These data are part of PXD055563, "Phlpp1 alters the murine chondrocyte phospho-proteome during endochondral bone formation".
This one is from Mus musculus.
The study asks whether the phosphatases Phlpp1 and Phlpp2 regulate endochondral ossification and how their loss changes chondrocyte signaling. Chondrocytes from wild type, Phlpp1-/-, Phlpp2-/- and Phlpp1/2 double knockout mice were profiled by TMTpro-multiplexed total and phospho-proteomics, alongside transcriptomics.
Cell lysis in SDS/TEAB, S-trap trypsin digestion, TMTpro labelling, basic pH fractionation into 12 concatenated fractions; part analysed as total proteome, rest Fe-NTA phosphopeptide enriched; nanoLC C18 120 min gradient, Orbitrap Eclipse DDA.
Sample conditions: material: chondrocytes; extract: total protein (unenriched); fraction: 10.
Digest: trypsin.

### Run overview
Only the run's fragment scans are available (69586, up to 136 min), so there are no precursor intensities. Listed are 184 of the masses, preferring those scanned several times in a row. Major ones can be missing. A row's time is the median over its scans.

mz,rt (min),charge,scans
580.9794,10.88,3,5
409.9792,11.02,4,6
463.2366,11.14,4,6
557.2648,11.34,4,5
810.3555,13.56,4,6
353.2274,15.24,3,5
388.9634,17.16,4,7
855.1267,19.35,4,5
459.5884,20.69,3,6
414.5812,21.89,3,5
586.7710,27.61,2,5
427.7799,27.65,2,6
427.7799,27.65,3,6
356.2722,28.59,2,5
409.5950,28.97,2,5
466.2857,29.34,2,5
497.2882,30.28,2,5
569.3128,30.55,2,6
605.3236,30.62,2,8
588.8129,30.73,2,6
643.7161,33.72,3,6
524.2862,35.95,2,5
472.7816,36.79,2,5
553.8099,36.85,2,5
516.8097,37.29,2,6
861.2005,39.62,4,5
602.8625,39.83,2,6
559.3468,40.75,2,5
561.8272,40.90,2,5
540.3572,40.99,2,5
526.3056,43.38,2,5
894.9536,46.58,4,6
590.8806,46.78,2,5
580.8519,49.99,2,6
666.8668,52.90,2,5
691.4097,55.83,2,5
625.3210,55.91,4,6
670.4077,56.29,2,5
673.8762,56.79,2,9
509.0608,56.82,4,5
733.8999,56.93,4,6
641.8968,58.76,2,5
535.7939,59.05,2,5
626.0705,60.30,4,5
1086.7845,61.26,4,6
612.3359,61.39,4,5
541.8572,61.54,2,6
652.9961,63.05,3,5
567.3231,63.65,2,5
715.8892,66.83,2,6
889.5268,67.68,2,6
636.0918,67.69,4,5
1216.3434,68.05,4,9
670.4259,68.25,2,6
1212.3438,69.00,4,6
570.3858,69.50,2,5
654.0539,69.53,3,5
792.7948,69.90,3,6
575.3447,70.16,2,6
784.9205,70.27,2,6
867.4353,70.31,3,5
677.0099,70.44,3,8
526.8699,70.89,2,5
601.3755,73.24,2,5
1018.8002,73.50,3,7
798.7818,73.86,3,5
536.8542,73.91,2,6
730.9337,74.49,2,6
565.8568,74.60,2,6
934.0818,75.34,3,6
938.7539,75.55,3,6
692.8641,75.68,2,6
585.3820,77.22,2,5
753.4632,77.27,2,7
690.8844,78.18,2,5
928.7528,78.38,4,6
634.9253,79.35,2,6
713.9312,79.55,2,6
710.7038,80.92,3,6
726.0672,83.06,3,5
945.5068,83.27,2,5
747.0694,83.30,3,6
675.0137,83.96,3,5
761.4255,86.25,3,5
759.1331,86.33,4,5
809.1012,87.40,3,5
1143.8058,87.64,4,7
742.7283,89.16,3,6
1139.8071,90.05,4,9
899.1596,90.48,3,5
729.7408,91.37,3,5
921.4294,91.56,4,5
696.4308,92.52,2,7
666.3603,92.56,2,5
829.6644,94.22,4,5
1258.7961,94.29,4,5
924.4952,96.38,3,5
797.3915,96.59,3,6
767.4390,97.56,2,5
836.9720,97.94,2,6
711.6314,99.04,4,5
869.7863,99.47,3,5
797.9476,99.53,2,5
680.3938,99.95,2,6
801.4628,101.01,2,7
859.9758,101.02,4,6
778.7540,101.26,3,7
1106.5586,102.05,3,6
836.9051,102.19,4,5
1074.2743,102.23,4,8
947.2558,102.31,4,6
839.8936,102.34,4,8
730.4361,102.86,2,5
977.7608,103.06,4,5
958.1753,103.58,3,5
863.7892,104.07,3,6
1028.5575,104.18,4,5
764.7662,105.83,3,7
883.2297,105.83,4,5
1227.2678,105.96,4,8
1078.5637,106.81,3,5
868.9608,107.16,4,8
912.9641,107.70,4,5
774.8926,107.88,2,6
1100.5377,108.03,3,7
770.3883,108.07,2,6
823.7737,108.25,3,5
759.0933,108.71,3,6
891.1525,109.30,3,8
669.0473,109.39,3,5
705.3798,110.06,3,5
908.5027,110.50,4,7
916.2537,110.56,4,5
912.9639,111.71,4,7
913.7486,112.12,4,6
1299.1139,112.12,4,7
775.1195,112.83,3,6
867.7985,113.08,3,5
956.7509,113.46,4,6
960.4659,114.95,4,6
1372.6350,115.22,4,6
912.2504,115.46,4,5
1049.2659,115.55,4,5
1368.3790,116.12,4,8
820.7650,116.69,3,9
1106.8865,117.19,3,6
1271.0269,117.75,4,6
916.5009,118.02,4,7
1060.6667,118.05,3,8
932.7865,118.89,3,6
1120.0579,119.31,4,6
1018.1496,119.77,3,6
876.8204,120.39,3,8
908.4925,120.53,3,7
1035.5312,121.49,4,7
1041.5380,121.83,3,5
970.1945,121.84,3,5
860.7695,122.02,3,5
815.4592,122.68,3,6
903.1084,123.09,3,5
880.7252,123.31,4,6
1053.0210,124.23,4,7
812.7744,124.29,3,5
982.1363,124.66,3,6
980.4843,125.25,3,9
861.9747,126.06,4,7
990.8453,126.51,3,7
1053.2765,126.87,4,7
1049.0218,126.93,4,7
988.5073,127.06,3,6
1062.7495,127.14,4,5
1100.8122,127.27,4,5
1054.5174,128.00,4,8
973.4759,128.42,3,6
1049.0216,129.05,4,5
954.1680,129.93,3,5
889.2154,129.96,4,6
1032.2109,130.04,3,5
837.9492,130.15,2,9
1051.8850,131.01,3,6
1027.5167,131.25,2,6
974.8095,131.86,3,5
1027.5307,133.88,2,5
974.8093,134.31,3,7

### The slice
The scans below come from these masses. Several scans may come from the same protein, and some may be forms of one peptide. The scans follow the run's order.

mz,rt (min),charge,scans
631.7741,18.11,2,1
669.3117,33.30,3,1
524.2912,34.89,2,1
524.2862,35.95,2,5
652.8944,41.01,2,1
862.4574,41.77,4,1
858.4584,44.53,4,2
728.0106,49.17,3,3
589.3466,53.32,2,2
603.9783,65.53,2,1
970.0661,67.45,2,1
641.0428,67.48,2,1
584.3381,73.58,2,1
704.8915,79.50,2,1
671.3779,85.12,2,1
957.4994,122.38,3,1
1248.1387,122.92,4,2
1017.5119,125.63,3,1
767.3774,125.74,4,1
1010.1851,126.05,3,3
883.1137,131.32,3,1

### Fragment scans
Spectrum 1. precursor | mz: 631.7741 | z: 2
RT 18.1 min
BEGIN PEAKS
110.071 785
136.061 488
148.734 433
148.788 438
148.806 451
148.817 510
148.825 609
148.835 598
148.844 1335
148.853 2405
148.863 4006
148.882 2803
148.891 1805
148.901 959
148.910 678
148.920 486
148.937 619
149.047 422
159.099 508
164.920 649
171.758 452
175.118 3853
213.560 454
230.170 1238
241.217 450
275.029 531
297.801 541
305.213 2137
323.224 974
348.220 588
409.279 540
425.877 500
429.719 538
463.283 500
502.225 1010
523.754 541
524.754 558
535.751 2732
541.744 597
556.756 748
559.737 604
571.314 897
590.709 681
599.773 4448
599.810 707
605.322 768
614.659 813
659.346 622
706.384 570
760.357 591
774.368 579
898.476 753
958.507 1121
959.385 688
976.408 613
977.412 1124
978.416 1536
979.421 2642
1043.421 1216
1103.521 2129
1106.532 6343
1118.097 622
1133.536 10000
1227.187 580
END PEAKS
Possible identities: unassigned

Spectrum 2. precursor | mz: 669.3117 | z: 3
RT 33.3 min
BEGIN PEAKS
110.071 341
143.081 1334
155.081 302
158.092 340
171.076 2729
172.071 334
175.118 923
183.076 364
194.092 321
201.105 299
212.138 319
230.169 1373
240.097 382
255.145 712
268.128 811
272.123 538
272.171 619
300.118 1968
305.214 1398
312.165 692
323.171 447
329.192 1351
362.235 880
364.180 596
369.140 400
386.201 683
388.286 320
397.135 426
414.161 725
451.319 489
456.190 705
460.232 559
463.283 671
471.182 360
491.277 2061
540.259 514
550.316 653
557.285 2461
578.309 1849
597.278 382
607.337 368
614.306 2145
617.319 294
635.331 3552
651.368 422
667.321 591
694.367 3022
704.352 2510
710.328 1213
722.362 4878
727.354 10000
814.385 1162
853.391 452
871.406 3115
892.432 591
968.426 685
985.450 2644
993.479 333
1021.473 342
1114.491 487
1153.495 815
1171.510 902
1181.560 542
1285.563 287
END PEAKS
Possible identities:
#1 [+304.2071]-GESGSP[+15.9949]GENGSP[+15.9949]GPMGPR	fairly high
Fragment assignments: 143.08 is internal-P[+15.9949]G-CO, 155.08 is internal-GP, 158.09 is y1-NH3+, 171.08 is internal-P[+15.9949]G, 172.07 is internal-NG, 175.12 is y1+, 255.15 is y2-NH3+, 268.13 is internal-P[+15.9949]GP, 272.17 is y2+, 300.12 is internal-P[+15.9949]GE, 305.21 is whole tag, 312.17 is y3-NH3+, 329.19 is y3+, 362.24 is b1+, 364.18 is y7++, 414.16 is internal-P[+15.9949]GEN, 456.19 is internal-P[+15.9949]GPMG, 460.23 is y4+, 463.28 is a2+, 471.18 is internal-P[+15.9949]GENG, 491.28 is b2+, 540.26 is y5-NH3+, 550.32 is a3+, 557.29 is y5+, 578.31 is b3+, 597.28 is y6-NH3+, 607.34 is a4+, 614.31 is y6+, 617.32 is b4-H2O+, 635.33 is b4+, 694.37 is a5+, 704.35 is b5-H2O+, 710.33 is y7-NH3+, 722.36 is b5+, 727.35 is y7+, 814.39 is y8+, 853.39 is y9-H2O+, 871.41 is y9+, 892.43 is b7+, 968.43 is y10-NH3+, 985.45 is y10+, 993.48 is a8+, 1021.47 is b8+, 1114.49 is y11+, 1153.50 is y12-H2O+, 1171.51 is y12+

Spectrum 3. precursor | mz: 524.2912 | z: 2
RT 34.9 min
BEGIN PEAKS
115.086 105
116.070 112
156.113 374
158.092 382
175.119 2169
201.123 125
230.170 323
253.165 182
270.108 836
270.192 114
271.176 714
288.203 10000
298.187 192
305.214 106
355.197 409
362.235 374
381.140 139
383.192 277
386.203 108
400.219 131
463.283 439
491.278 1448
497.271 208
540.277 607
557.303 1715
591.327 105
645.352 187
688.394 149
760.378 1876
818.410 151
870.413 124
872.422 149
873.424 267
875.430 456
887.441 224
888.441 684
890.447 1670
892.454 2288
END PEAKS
Possible identities:
#1 [+304.2071]-GEPGDIR	medium
#2 [+304.2071]-GEPGDLR	very low
Mass alone cannot separate the I and L versions.
Fragment assignments, assuming the first: 158.09 is y1-NH3+, 175.12 is y1+, 270.11 is internal-PGD, 270.19 is y2-H2O+, 271.18 is y2-NH3+, 288.20 is y2+, 305.21 is whole tag, 362.24 is b1+, 383.19 is internal-PGDI, 386.20 is y3-NH3+, 463.28 is a2+, 491.28 is b2+, 540.28 is y5-NH3+, 557.30 is y5+, 645.35 is b4+, 760.38 is b5+

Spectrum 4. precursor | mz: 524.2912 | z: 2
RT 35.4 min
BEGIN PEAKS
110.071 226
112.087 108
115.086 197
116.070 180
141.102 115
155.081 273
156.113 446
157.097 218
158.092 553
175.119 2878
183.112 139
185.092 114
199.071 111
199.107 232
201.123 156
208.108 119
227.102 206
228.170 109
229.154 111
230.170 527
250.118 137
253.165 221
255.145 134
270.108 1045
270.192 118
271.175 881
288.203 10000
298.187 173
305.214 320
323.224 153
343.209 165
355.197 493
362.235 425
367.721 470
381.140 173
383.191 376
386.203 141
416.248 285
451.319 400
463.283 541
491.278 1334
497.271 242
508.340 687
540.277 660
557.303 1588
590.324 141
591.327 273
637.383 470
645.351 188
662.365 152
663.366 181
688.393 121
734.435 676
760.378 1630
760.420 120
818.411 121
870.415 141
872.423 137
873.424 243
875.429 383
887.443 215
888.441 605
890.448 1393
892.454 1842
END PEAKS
Possible identities:
#1 [+304.2071]-GEPGDIR	medium
#2 [+304.2071]-GEPGDLR	very low
Mass alone cannot separate the I and L versions.
Fragment assignments, assuming the first: 112.09 is immonium R-NH3, 155.08 is internal-PG, 158.09 is y1-NH3+, 175.12 is y1+, 199.11 is internal-EP-CO, 227.10 is internal-EP, 270.11 is internal-PGD, 270.19 is y2-H2O+, 271.18 is y2-NH3+, 288.20 is y2+, 305.21 is whole tag, 362.24 is b1+, 383.19 is internal-PGDI, 386.20 is y3-NH3+, 463.28 is a2+, 491.28 is b2+, 540.28 is y5-NH3+, 557.30 is y5+, 645.35 is b4+, 760.38 is b5+

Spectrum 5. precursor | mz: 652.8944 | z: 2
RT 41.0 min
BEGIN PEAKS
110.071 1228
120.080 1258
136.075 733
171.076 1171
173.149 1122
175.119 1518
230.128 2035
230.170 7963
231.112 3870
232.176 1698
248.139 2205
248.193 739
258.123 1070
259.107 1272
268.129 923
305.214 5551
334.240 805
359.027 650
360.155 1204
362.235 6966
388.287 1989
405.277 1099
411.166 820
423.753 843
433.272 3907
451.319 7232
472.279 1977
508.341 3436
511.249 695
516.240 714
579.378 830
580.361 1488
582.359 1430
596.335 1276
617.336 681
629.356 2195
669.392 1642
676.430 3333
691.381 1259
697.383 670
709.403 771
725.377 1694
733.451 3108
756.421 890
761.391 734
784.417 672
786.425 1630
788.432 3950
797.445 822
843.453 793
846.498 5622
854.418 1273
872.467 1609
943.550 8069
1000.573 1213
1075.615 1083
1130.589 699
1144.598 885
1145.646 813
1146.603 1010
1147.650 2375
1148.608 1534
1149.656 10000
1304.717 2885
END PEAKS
Possible identities:
#1 [+304.2071]-GPP[+15.9949]GPAGK[+304.2071]	fairly high
Fragment assignments: 268.13 is internal-PP[+15.9949]G, 305.21 is whole tag, 334.24 is a1+, 362.24 is b1+, 423.75 is y6++, 451.32 is y1+, 472.28 is y7++, 508.34 is y2+, 579.38 is y3+, 629.36 is b4+, 676.43 is y4+, 733.45 is y5+, 797.45 is b6+, 846.50 is y6+, 943.55 is y7+

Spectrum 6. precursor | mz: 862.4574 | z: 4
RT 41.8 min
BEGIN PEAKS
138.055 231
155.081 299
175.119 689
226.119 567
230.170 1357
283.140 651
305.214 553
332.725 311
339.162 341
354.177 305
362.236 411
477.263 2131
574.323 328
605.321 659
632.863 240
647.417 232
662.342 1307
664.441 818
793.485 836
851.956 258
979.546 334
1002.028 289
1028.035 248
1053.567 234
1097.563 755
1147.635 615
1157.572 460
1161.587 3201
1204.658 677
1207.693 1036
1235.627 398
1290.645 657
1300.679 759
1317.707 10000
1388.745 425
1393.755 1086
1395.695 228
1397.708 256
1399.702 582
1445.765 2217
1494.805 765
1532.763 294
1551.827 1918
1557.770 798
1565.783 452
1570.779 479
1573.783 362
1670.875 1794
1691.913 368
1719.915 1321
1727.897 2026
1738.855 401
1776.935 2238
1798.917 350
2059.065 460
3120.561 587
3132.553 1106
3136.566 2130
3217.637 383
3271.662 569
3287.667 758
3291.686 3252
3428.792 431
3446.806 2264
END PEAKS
Possible identities:
#1 [+304.2071]-GDQGP[+15.9949]K[+304.2071]GETGPAGPQGAP[+15.9949]GPAGEEGK[+304.2071]R	fairly high
Fragment assignments: 155.08 is internal-GP, 175.12 is y1+, 226.12 is internal-PQ, 283.14 is internal-GPQ, 305.21 is whole tag, 332.73 is y3++, 354.18 is internal-AGPQ, 362.24 is b1+, 477.26 is b2+, 574.32 is y8++, 605.32 is b3+, 632.86 is b7++, 647.42 is y3-NH3+, 662.34 is b4+, 664.44 is y3+, 793.49 is y4+, 979.55 is y6+, 1147.64 is y8+, 1204.66 is y9+, 1207.69 is b6+, 1300.68 is y10-NH3+, 1317.71 is y10+, 1388.75 is y11+, 1393.76 is b8+, 1445.77 is y12+, 1494.81 is b9+, 1551.83 is b10+, 1670.88 is y14+, 1691.91 is a12+, 1719.92 is b12+, 1727.90 is y15+, 1776.94 is b13+, 2059.07 is b16+, 3446.81 is p+

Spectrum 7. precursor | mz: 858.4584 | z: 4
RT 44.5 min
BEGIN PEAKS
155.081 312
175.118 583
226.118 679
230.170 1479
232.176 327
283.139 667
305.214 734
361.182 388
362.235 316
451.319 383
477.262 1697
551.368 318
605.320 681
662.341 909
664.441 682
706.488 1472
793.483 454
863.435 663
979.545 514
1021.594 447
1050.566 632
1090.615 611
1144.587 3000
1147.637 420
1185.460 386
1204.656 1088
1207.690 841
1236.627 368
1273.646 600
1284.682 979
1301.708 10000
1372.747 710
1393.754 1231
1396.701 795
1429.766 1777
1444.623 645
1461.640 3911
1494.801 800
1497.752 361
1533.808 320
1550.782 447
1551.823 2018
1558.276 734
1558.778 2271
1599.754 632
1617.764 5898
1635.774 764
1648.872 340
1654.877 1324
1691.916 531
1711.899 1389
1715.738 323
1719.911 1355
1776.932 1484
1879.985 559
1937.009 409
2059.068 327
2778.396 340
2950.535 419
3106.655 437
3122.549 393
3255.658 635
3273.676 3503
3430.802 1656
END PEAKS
Compared with scan 6, this peptide measures about 16.00 Da lighter. The peaks in common include scan 6's b13+, b16+, y1+, y3+, y4+, y6+, y8+ and y9+. Shifted by that mass: that scan's y10+ to 1301.71, y11+ to 1372.75, y12+ to 1429.77, y14+ to 1654.88, y15+ to 1711.90.
Possible identities:
#1 [+304.2071]-GDQGP[+15.9949]K[+304.2071]GETGPAGPQGAPGPAGEEGK[+304.2071]R	fairly high
Fragment assignments: 155.08 is internal-GP, 175.12 is y1+, 226.12 is internal-PQ, 283.14 is internal-GPQ, 305.21 is whole tag, 362.24 is b1+, 477.26 is b2+, 605.32 is b3+, 662.34 is b4+, 664.44 is y3+, 793.48 is y4+, 979.55 is y6+, 1147.64 is y8+, 1204.66 is y9+, 1207.69 is b6+, 1284.68 is y10-NH3+, 1301.71 is y10+, 1372.75 is y11+, 1393.75 is b8+, 1429.77 is y12+, 1494.80 is b9+, 1533.81 is b10-H2O+, 1551.82 is b10+, 1648.87 is b11+, 1654.88 is y14+, 1691.92 is a12+, 1711.90 is y15+, 1719.91 is b12+, 1776.93 is b13+, 1879.99 is y17+, 1937.01 is y18+, 2059.07 is b16+, 3430.80 is p+

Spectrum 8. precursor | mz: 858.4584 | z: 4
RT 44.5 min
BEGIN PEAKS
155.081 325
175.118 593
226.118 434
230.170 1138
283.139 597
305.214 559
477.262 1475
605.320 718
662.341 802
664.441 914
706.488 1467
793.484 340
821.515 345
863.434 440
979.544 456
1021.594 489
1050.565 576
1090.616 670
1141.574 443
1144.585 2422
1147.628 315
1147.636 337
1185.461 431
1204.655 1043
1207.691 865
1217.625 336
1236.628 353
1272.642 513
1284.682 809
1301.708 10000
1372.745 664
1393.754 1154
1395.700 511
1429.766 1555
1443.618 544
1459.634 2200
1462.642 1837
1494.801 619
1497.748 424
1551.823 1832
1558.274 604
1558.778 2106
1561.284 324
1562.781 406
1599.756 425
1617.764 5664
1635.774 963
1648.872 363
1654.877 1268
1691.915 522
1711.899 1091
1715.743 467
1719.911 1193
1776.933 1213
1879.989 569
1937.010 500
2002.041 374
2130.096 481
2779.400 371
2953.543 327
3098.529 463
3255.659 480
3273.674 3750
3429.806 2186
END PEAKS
Same precursor as scan 7 and at about the same time. Recurring here: scan 7's y9+, y10+, y11+, y12+, y14+, y15+, y17+ and y18+.
Possible identities:
#1 [+304.2071]-GDQGP[+15.9949]K[+304.2071]GETGPAGPQGAPGPAGEEGK[+304.2071]R	fairly high
Fragment assignments: 155.08 is internal-GP, 175.12 is y1+, 226.12 is internal-PQ, 283.14 is internal-GPQ, 305.21 is whole tag, 477.26 is b2+, 605.32 is b3+, 662.34 is b4+, 664.44 is y3+, 793.48 is y4+, 979.54 is y6+, 1147.64 is y8+, 1204.66 is y9+, 1207.69 is b6+, 1217.63 is b21-H2O++, 1284.68 is y10-NH3+, 1301.71 is y10+, 1372.75 is y11+, 1393.75 is b8+, 1429.77 is y12+, 1494.80 is b9+, 1551.82 is b10+, 1648.87 is b11+, 1654.88 is y14+, 1691.92 is a12+, 1711.90 is y15+, 1719.91 is b12+, 1776.93 is b13+, 1879.99 is y17+, 1937.01 is y18+, 2002.04 is b15+, 2130.10 is b17+

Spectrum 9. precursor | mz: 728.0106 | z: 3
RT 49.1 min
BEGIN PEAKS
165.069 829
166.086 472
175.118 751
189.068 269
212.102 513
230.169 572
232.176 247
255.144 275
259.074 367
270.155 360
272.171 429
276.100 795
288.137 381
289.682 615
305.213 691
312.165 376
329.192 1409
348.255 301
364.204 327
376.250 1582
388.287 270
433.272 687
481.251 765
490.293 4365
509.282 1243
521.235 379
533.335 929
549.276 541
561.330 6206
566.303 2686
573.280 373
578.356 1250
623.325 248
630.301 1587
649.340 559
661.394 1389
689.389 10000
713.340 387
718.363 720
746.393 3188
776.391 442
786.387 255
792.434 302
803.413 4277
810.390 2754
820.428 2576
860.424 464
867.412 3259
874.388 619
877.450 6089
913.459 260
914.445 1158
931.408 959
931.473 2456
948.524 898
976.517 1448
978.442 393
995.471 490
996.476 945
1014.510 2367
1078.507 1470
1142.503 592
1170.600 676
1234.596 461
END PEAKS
Possible identities:
#1 [+304.2071]-AGGAQMGVM[+15.9949]QGPM[+15.9949]GPM[+15.9949]GPR	low
#2 [+304.2071]-AGGAQMGVM[+15.9949]QGPM[+15.9949]GP[+15.9949]MGPR	very low
#3 [+304.2071]-AGGAQMGVM[+15.9949]QGP[+15.9949]MGPM[+15.9949]GPR	very low
The peaks do not settle the modification site.
Fragment assignments, assuming the first: 175.12 is y1+, 189.07 is internal-MG, 255.14 is y2-NH3+, 272.17 is y2+, 276.10 is internal-M[+15.9949]Q, 288.14 is internal-MGV, 305.21 is whole tag, 312.17 is y3-NH3+, 329.19 is y3+, 348.26 is a1+, 376.25 is b1+, 433.27 is b2+, 490.29 is b3+, 509.28 is y5-CH4SO+, 533.34 is a4+, 561.33 is b4+, 566.30 is y6-CH4SO+, 573.28 is y5+, 630.30 is y6+, 661.39 is a5+, 689.39 is b5+, 713.34 is y7-CH4SO+, 792.43 is a6+, 810.39 is y8-CH4SO+, 820.43 is b6+, 860.42 is b7-NH3+, 867.41 is y9-CH4SO+, 874.39 is y8+, 877.45 is b7+, 931.41 is y9+, 948.52 is a8+, 976.52 is b8+, 995.47 is y10-CH4SO+, 1142.50 is y11-CH4SO+

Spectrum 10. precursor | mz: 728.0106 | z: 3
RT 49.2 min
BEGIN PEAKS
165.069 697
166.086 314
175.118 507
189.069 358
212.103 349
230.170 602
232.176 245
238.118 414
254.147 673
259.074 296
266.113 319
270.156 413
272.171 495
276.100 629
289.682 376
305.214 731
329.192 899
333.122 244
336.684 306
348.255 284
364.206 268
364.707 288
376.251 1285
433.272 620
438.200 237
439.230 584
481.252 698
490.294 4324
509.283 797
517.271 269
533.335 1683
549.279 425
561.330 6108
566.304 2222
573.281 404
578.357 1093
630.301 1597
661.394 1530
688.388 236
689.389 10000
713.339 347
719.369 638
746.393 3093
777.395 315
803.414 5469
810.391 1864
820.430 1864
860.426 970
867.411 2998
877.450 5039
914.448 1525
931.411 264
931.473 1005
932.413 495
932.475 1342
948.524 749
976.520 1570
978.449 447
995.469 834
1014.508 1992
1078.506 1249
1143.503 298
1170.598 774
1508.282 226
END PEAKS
Possible identities:
#1 [+304.2071]-AGGAQMGVM[+15.9949]QGPM[+15.9949]GPM[+15.9949]GPR	low
#2 [+304.2071]-AGGAQMGVM[+15.9949]QGPM[+15.9949]GP[+15.9949]MGPR	very low
#3 [+304.2071]-AGGAQMGVM[+15.9949]QGP[+15.9949]MGPM[+15.9949]GPR	very low
The peaks do not settle the modification site.
Fragment assignments, assuming the first: 175.12 is y1+, 189.07 is internal-MG, 272.17 is y2+, 276.10 is internal-M[+15.9949]Q, 305.21 is whole tag, 329.19 is y3+, 333.12 is internal-M[+15.9949]QG, 348.26 is a1+, 376.25 is b1+, 433.27 is b2+, 490.29 is b3+, 509.28 is y5-CH4SO+, 533.34 is a4+, 561.33 is b4+, 566.30 is y6-CH4SO+, 573.28 is y5+, 630.30 is y6+, 661.39 is a5+, 689.39 is b5+, 713.34 is y7-CH4SO+, 810.39 is y8-CH4SO+, 820.43 is b6+, 860.43 is b7-NH3+, 867.41 is y9-CH4SO+, 877.45 is b7+, 931.41 is y9+, 948.52 is a8+, 976.52 is b8+, 995.47 is y10-CH4SO+

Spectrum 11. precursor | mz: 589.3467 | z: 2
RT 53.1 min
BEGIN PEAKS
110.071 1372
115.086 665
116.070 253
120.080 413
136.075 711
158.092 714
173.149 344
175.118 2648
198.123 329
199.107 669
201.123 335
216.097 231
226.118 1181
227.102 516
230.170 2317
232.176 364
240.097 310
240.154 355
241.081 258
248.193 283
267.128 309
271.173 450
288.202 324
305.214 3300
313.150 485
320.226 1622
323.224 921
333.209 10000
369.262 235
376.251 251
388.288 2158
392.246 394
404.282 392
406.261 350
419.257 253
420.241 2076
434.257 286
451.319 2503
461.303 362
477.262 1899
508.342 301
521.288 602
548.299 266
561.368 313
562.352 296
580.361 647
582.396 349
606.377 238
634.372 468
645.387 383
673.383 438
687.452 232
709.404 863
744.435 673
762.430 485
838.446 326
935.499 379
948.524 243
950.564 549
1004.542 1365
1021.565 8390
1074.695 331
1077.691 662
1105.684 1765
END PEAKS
Possible identities:
#1 [+304.2071]-ESLQQLR	medium
Fragment assignments: 158.09 is y1-NH3+, 175.12 is y1+, 271.17 is y2-NH3+, 288.20 is y2+, 305.21 is whole tag, 406.26 is a1+, 434.26 is b1+, 521.29 is b2+, 606.38 is a3+, 634.37 is b3+, 744.44 is y6+, 762.43 is b4+

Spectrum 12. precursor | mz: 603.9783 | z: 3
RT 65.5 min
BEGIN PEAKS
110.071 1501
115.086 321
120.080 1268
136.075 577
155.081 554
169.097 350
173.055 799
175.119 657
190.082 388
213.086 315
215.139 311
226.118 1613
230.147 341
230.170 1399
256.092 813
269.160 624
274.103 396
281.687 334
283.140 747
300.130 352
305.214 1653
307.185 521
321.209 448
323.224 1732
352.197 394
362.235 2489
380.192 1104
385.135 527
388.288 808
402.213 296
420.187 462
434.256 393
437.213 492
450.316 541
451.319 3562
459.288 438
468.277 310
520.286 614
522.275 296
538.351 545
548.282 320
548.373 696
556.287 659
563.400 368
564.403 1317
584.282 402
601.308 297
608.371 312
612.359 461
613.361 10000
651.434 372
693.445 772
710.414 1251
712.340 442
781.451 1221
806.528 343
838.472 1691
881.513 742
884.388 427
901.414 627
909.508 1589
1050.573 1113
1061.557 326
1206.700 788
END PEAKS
Possible identities:
#1 [+304.2071]-GPPGPAGAPGPQGFQGN	high
Fragment assignments: 120.08 is immonium F, 173.06 is y2-NH3+, 190.08 is y2+, 226.12 is internal-GPA, 283.14 is internal-GPQ, 300.13 is y3-H2O+, 305.21 is whole tag, 362.24 is b1+, 380.19 is internal-PGPQ, 437.21 is internal-PGPQG, 459.29 is b2+, 584.28 is internal-PGPQGF, 613.36 is b4+, 710.41 is b5+, 781.45 is b6+, 838.47 is b7+, 881.51 is a8+, 884.39 is y9-NH3+, 901.41 is y9+, 909.51 is b8+

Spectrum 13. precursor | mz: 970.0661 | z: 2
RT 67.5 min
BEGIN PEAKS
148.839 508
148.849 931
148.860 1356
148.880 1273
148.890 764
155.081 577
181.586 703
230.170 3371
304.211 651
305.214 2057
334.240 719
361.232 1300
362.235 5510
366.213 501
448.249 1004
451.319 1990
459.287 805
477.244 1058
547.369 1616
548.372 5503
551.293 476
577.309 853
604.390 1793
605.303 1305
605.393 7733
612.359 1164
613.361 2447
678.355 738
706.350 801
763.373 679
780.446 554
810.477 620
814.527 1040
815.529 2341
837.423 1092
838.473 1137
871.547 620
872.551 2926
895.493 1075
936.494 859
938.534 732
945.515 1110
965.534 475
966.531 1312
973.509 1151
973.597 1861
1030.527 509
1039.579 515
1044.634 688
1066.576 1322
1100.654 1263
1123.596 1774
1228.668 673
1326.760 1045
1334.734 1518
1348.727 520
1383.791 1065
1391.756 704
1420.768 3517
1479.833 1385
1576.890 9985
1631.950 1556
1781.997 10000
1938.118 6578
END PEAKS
Possible identities:
#1 [+304.2071]-GPPGPQGATGPLGPK[+304.2071]	high
Fragment assignments: 305.21 is whole tag, 334.24 is a1+, 362.24 is b1+, 451.32 is y1+, 459.29 is b2+, 477.24 is internal-PPGPQ, 548.37 is y2+, 605.39 is y3+, 613.36 is b4+, 780.45 is y14-H2O++, 810.48 is a6+, 815.53 is y5+, 838.47 is b6+, 872.55 is y6+, 895.49 is b7+, 938.53 is a8+, 966.53 is b8+, 973.60 is y7+, 1044.63 is y8+, 1326.76 is y11+, 1334.73 is b12+, 1383.79 is y12+, 1391.76 is b13+

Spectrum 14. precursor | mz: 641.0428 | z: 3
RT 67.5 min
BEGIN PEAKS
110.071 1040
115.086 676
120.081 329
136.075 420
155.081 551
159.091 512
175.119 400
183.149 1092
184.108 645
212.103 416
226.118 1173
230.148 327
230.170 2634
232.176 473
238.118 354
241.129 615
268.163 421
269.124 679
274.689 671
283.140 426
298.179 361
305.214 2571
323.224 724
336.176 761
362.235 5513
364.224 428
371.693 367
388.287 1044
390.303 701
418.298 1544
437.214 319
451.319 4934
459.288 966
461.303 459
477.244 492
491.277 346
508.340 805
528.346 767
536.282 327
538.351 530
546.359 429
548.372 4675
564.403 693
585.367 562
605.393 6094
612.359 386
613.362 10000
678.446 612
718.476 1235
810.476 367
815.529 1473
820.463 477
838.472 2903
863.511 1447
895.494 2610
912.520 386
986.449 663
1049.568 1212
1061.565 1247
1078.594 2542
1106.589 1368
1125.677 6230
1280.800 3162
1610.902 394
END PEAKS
Against scan 13, this peptide measures about 18.01 Da lighter. The peaks in common include that scan's b2+, b4+, b6+, b7+, y1+, y2+, y3+ and y5+.
Possible identities:
#1 [+304.2071]-GPPGPQGAT[-18.0106]GPLGPK[+304.2071]	fairly high
Fragment assignments: 155.08 is internal-PG, 212.10 is internal-GAT[-18.0106], 226.12 is internal-PQ, 238.12 is internal-T[-18.0106]GP, 268.16 is internal-GPL, 269.12 is internal-GAT[-18.0106]G, 274.69 is y2++, 283.14 is internal-GPQ, 305.21 is whole tag, 362.24 is b1+, 437.21 is internal-PGPQG, 451.32 is y1+, 459.29 is b2+, 477.24 is internal-PPGPQ, 528.35 is a3+, 548.37 is y2+, 585.37 is a4+, 605.39 is y3+, 613.36 is b4+, 718.48 is y4+, 810.48 is a6+, 815.53 is y5+, 820.46 is b6-H2O+, 838.47 is b6+, 895.49 is b7+, 1049.57 is b9+, 1078.59 is a10+, 1106.59 is b10+

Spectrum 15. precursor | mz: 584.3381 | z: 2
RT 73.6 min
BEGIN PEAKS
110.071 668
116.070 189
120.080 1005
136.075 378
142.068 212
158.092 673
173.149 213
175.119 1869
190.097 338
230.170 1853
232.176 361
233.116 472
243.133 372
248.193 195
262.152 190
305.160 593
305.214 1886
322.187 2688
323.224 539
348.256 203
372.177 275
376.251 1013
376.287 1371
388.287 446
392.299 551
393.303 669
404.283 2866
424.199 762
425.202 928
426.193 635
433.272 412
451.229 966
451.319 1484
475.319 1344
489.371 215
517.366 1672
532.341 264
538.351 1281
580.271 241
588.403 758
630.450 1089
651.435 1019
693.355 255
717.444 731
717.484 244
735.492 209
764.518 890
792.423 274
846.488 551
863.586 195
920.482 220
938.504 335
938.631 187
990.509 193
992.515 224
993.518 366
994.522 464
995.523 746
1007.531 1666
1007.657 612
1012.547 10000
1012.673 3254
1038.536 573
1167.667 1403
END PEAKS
Possible identities:
#1 [+304.2071]-AVIEEFR	high
Fragment assignments: 120.08 is immonium F, 158.09 is y1-NH3+, 175.12 is y1+, 305.16 is y2-NH3+, 305.21 is whole tag, 322.19 is y2+, 348.26 is a1+, 372.18 is internal-IEE, 376.25 is b1+, 451.23 is y3+, 475.32 is b2+, 580.27 is y4+, 588.40 is b3+, 693.36 is y5+, 717.44 is b4+, 792.42 is y6+, 846.49 is b5+, 1167.67 is p+

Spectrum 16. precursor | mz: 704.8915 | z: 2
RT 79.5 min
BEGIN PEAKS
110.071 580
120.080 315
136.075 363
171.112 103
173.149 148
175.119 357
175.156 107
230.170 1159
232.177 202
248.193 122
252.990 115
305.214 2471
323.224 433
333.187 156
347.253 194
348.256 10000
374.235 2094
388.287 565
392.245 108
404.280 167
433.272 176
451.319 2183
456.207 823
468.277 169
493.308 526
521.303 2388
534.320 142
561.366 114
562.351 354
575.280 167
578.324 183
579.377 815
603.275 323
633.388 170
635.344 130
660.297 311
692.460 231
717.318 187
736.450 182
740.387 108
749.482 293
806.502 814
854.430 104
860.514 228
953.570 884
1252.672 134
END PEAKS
Possible identities:
#1 [+304.2071]-C[+47.9847]FGGLQK[+304.2071]	fairly high
Fragment assignments: 120.08 is immonium F, 305.21 is whole tag, 451.32 is y1+, 456.21 is b1+, 561.37 is y2-H2O+, 562.35 is y2-NH3+, 575.28 is a2+, 579.38 is y2+, 603.28 is b2+, 660.30 is b3+, 692.46 is y3+, 717.32 is b4+, 749.48 is y4+, 806.50 is y5+, 953.57 is y6+

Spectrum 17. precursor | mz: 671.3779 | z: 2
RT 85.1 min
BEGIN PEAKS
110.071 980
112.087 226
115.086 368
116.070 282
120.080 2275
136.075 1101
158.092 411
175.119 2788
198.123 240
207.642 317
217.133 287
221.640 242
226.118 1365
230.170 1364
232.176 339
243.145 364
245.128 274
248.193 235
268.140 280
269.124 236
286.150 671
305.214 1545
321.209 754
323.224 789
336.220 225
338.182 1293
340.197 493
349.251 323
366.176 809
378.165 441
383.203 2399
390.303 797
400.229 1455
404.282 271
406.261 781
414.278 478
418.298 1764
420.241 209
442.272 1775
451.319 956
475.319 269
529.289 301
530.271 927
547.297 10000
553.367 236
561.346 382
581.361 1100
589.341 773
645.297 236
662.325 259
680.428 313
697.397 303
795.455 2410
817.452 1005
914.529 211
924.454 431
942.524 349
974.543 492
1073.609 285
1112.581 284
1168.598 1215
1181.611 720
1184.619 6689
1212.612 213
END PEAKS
Possible identities:
#1 [+304.2071]-LYVDFPQR	high
Fragment assignments: 112.09 is immonium R-NH3, 120.08 is immonium F, 136.08 is immonium Y, 158.09 is y1-NH3+, 175.12 is y1+, 198.12 is internal-PQ-CO, 217.13 is internal-FP-CO, 226.12 is internal-PQ, 245.13 is internal-FP, 286.15 is y2-NH3+, 305.21 is whole tag, 378.17 is internal-YVD, 383.20 is y3-NH3+, 390.30 is a1+, 400.23 is y3+, 418.30 is b1+, 529.29 is y4-H2O+, 530.27 is y4-NH3+, 547.30 is y4+, 553.37 is a2+, 581.36 is b2+, 645.30 is y5-NH3+, 662.33 is y5+, 680.43 is b3+, 795.46 is b4+, 914.53 is a5+, 924.45 is y7+, 942.52 is b5+

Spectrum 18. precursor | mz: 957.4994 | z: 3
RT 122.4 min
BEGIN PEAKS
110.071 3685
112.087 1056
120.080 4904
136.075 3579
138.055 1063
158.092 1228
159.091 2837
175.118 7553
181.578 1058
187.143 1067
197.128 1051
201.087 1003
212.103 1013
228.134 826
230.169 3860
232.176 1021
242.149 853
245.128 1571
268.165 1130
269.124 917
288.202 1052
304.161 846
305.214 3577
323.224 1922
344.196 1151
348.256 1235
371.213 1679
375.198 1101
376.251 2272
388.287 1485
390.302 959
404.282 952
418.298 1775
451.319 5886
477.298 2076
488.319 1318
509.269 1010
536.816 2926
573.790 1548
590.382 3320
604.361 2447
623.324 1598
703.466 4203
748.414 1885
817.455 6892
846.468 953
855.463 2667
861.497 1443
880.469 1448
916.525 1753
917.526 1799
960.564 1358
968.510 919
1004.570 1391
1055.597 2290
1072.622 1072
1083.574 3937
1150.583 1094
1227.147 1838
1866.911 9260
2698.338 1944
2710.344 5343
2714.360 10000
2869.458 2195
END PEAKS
Possible identities:
#1 [+304.2071]-ATILWDNAFSEMDRVPFVVAER	high
Fragment assignments: 112.09 is immonium R-NH3, 120.08 is immonium F, 158.09 is y1-NH3+, 159.09 is immonium W, 175.12 is y1+, 304.16 is y2+, 305.21 is whole tag, 344.20 is internal-VPF, 348.26 is a1+, 375.20 is y3+, 376.25 is b1+, 477.30 is b2+, 536.82 is y9++, 590.38 is b3+, 703.47 is b4+, 817.46 is y7+, 916.53 is y8+, 917.53 is y8+ 13C, 1004.57 is b6+, 1055.60 is y9-NH3+, 1072.62 is y9+, 1866.91 is y16+

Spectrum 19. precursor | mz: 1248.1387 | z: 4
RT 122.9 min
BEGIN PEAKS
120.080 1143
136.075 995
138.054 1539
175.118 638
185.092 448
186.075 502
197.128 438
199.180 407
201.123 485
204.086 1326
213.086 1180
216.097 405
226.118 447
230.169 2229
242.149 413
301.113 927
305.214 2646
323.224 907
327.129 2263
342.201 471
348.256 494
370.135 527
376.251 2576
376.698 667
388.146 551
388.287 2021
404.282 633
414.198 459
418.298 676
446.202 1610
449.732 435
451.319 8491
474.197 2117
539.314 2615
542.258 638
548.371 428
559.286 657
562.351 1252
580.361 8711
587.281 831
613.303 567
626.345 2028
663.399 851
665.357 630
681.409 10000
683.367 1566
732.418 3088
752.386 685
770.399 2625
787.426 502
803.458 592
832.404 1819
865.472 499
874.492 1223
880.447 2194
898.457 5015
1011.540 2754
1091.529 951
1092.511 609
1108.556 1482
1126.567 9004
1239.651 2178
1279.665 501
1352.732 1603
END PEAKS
Possible identities:
#1 [+304.2071]-AYSGSQIDILIDQGK[+304.2071]DDEFLSNGQLLPDNFIAAC[+47.9847]TEK[+304.2071]	low
Fragment assignments: 120.08 is immonium F, 136.08 is immonium Y, 185.09 is internal-PD-CO, 201.12 is internal-LS, 213.09 is internal-PD, 216.10 is internal-SQ, 242.15 is internal-QI, 301.11 is internal-DQG, 305.21 is whole tag, 327.13 is internal-PDN, 342.20 is internal-IDI, 348.26 is a1+, 376.25 is b1+, 414.20 is internal-IDQG, 451.32 is y1+, 474.20 is internal-PDNF, 539.31 is b2+, 562.35 is y2-H2O+, 580.36 is y2+, 587.28 is internal-PDNFI, 626.35 is b3+, 663.40 is y3-H2O+, 665.36 is b4-H2O+, 681.41 is y3+, 683.37 is b4+, 752.39 is b5-H2O+, 770.40 is b5+, 832.40 is y4+, 880.45 is b6-H2O+, 898.46 is b6+, 1011.54 is b7+, 1108.56 is b8-H2O+, 1126.57 is b8+, 1239.65 is b9+, 1352.73 is b10+

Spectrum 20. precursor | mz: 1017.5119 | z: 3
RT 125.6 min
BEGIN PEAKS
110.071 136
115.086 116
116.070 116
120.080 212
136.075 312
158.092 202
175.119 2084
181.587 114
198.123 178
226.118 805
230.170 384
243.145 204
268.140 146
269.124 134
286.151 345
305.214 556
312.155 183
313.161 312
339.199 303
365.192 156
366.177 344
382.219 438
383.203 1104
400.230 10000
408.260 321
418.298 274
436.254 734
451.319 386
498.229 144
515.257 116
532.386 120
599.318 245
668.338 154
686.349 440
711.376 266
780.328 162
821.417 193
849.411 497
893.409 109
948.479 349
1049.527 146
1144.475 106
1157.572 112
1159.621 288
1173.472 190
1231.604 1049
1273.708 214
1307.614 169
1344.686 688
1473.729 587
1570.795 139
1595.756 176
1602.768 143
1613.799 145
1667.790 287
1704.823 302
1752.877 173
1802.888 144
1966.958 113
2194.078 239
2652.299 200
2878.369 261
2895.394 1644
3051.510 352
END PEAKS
Possible identities:
#1 [+304.2071]-MYSYVTEELPQLINANFPVDPQR, carrying a sodium ion in place of a proton (+21.982 Da) at an undetermined site	fairly high
Fragment assignments: 120.08 is immonium F, 136.08 is immonium Y, 158.09 is y1-NH3+, 175.12 is y1+, 198.12 is internal-PQ-CO, 226.12 is internal-PQ, 286.15 is y2-NH3+, 305.21 is whole tag, 312.16 is internal-PVD, 339.20 is internal-LPQ, 382.22 is y3-H2O+, 383.20 is y3-NH3+, 400.23 is y3+, 408.26 is a1+, 436.25 is b1+, 498.23 is y4-NH3+, 515.26 is y4+, 599.32 is b2+, 668.34 is b3-H2O+, 686.35 is b3+, 711.38 is y6+, 821.42 is a4+, 849.41 is b4+, 948.48 is b5+, 1049.53 is b6+, 1157.57 is y10+, 1667.79 is b11+

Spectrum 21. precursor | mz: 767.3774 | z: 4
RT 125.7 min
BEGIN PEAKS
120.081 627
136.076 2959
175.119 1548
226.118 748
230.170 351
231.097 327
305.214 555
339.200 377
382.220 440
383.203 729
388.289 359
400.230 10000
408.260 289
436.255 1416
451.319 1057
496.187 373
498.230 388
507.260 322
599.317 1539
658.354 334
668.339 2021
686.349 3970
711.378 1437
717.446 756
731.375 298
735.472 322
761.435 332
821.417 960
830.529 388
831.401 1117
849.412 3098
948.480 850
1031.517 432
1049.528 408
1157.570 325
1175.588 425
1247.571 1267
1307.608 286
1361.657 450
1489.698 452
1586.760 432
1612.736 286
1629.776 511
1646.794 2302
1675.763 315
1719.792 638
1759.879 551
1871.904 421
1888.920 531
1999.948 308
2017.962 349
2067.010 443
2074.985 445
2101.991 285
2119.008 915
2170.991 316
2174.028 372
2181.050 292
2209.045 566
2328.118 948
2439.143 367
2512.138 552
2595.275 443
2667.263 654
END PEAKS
Possible identities: none found

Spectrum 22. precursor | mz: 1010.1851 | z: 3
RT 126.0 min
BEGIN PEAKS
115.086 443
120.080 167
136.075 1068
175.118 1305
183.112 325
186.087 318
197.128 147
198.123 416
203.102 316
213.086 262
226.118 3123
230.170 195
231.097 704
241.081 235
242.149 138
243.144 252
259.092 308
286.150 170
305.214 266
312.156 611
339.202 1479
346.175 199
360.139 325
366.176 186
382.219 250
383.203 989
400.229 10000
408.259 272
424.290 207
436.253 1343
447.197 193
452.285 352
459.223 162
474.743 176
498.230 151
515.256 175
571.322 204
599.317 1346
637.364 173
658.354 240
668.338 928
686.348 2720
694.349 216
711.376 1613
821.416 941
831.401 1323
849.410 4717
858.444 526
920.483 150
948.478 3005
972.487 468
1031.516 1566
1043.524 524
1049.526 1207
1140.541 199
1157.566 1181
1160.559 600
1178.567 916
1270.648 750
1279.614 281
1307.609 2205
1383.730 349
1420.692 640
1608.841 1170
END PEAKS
Compared with scan 20, the neutral mass is about 21.98 Da lighter. The peaks in common include scan 20's b4+, b5+, b6+, y1+, y3+, y4+, y6+ and y10+.
Possible identities:
#1 [+304.2071]-MYSYVTEELPQLINANFPVDPQR	high
Fragment assignments: 120.08 is immonium F, 136.08 is immonium Y, 175.12 is y1+, 186.09 is internal-NA, 197.13 is internal-PV, 198.12 is internal-PQ-CO, 203.10 is internal-TE-CO, 213.09 is internal-DP, 226.12 is internal-PQ, 231.10 is internal-TE, 241.08 is internal-EE-H2O, 242.15 is internal-QL, 259.09 is internal-EE, 286.15 is y2-NH3+, 305.21 is whole tag, 312.16 is internal-PVD, 339.20 is internal-LPQ, 360.14 is internal-TEE, 382.22 is y3-H2O+, 383.20 is y3-NH3+, 400.23 is y3+, 408.26 is a1+, 436.25 is b1+, 447.20 is internal-NANF, 452.29 is internal-LPQL, 459.22 is internal-FPVD, 498.23 is y4-NH3+, 515.26 is y4+, 571.32 is a2+, 599.32 is b2+, 637.36 is internal-PQLINA, 658.35 is a3+, 668.34 is b3-H2O+, 686.35 is b3+, 694.35 is y6-NH3+, 711.38 is y6+, 821.42 is a4+, 831.40 is b4-H2O+, 849.41 is b4+, 858.44 is y7+, 920.48 is a5+, 948.48 is b5+, 972.49 is y8+, 1031.52 is b6-H2O+, 1043.52 is y9+, 1049.53 is b6+, 1140.54 is y10-NH3+, 1157.57 is y10+, 1160.56 is b7-H2O+, 1178.57 is b7+, 1270.65 is y11+, 1279.61 is a8+, 1307.61 is b8+, 1383.73 is y12+, 1420.69 is b9+, 1608.84 is y14+

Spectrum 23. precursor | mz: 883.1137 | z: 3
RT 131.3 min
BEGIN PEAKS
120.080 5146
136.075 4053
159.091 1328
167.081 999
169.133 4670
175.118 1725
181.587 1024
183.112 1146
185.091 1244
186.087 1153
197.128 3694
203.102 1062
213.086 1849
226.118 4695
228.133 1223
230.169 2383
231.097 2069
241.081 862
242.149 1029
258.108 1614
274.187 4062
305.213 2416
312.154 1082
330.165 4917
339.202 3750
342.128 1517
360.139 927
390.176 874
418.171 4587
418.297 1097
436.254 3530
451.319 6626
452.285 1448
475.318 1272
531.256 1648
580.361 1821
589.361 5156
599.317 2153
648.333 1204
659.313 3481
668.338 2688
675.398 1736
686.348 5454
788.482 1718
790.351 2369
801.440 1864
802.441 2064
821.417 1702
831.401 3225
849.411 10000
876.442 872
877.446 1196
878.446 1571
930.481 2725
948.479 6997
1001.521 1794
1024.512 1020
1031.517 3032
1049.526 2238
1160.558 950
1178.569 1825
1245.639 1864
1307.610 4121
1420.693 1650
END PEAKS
Compared with scan 22, this peptide measures about 381.21 Da lighter. Shared peaks include scan 22's b2+, b3+, b4+, b5+, b6+, b7+, b8+ and b9+. Moved by the same mass: scan 22's y6+ to 330.17 (y3+ here).
Possible identities:
#1 [+304.2071]-MYSYVTEELPQLINANFPVD	high
Fragment assignments: 120.08 is immonium F, 136.08 is immonium Y, 169.13 is internal-PV-CO, 186.09 is internal-NA, 197.13 is internal-PV, 203.10 is internal-TE-CO, 213.09 is internal-TE-H2O, 226.12 is internal-PQ, 228.13 is internal-IN, 231.10 is internal-TE, 242.15 is internal-QL, 305.21 is whole tag, 312.15 is y3-H2O+, 330.17 is y3+, 339.20 is internal-LPQ, 342.13 is internal-TEE-H2O, 360.14 is internal-TEE, 436.25 is b1+, 452.29 is internal-LPQL, 599.32 is b2+, 668.34 is b3-H2O+, 686.35 is b3+, 821.42 is a4+, 831.40 is b4-H2O+, 849.41 is b4+, 948.48 is b5+, 1031.52 is b6-H2O+, 1049.53 is b6+, 1160.56 is b7-H2O+, 1178.57 is b7+, 1307.61 is b8+, 1420.69 is b9+

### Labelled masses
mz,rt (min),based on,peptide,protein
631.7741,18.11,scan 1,unknown,-
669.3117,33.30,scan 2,[+304.2071]-GESGSP[+15.9949]GENGSP[+15.9949]GPMGPR,Col2a1
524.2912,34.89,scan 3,[+304.2071]-GEPGDIR (I or L uncertain),Col2a1 (or a close relative)
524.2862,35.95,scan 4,[+304.2071]-GEPGDIR (I or L uncertain),Col2a1 (or a close relative)
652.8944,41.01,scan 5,[+304.2071]-GPP[+15.9949]GPAGK[+304.2071],Col2a1 (or a close relative)
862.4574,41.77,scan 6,[+304.2071]-GDQGP[+15.9949]K[+304.2071]GETGPAGPQGAP[+15.9949]GPAGEEGK[+304.2071]R,Col2a1
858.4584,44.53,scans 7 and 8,[+304.2071]-GDQGP[+15.9949]K[+304.2071]GETGPAGPQGAPGPAGEEGK[+304.2071]R,Col2a1
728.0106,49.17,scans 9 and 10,[+304.2071]-AGGAQMGVM[+15.9949]QGPM[+15.9949]GPM[+15.9949]GPR (uncertain),"Col2a1, if the peptide is right"
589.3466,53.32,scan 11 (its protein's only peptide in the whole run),[+304.2071]-ESLQQLR (uncertain),"Abhd14a, if the peptide is right (rests on one peptide)"
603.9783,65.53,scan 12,[+304.2071]-GPPGPAGAPGPQGFQGN,Col2a1
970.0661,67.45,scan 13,[+304.2071]-GPPGPQGATGPLGPK[+304.2071],Col2a1
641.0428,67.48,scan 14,[+304.2071]-GPPGPQGAT[-18.0106]GPLGPK[+304.2071],Col2a1
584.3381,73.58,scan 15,[+304.2071]-AVIEEFR,Stat6
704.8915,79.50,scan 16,[+304.2071]-C[+47.9847]FGGLQK[+304.2071],Esd
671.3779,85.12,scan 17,[+304.2071]-LYVDFPQR,Stat6
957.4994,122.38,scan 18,[+304.2071]-ATILWDNAFSEMDRVPFVVAER,Stat6
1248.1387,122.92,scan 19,[+304.2071]-AYSGSQIDILIDQGK[+304.2071]DDEFLSNGQLLPDNFIAAC[+47.9847]TEK[+304.2071] (only a guess),"Esd, if the peptide is right"
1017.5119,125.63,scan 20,"[+304.2071]-MYSYVTEELPQLINANFPVDPQR and a sodium ion in place of a proton (+21.982 Da), position not fixed by the fragments",Esd
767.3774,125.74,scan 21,unknown,-
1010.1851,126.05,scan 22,[+304.2071]-MYSYVTEELPQLINANFPVDPQR,Esd
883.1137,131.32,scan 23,[+304.2071]-MYSYVTEELPQLINANFPVD,Esd

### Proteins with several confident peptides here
- Scans 2, 3, 4, 5, 6, 7, 8, 12, 13 and 14: 6 peptides of Collagen alpha-1(II) chain (Col2a1, P28481). These scans cover residues 106-112, 210-226, 243-250, 309-326, 438-452 and 465-491 of its 1487 residues. 2 of the peptides could also come from a close relative. Scans 9 and 10 may belong here too.
- Scans 15, 17 and 18: 3 peptides of Signal transducer and transcription activator 6 (Stat6, P52633). These scans cover residues 18-25, 109-115 and 424-445 of its 837 residues.
- Scans 16, 20, 22 and 23: 3 peptides of S-formylglutathione hydrolase (Esd, Q9R0P3). These scans cover residues 11-17 and 120-142 of its 282 residues. Scan 19 may belong here too.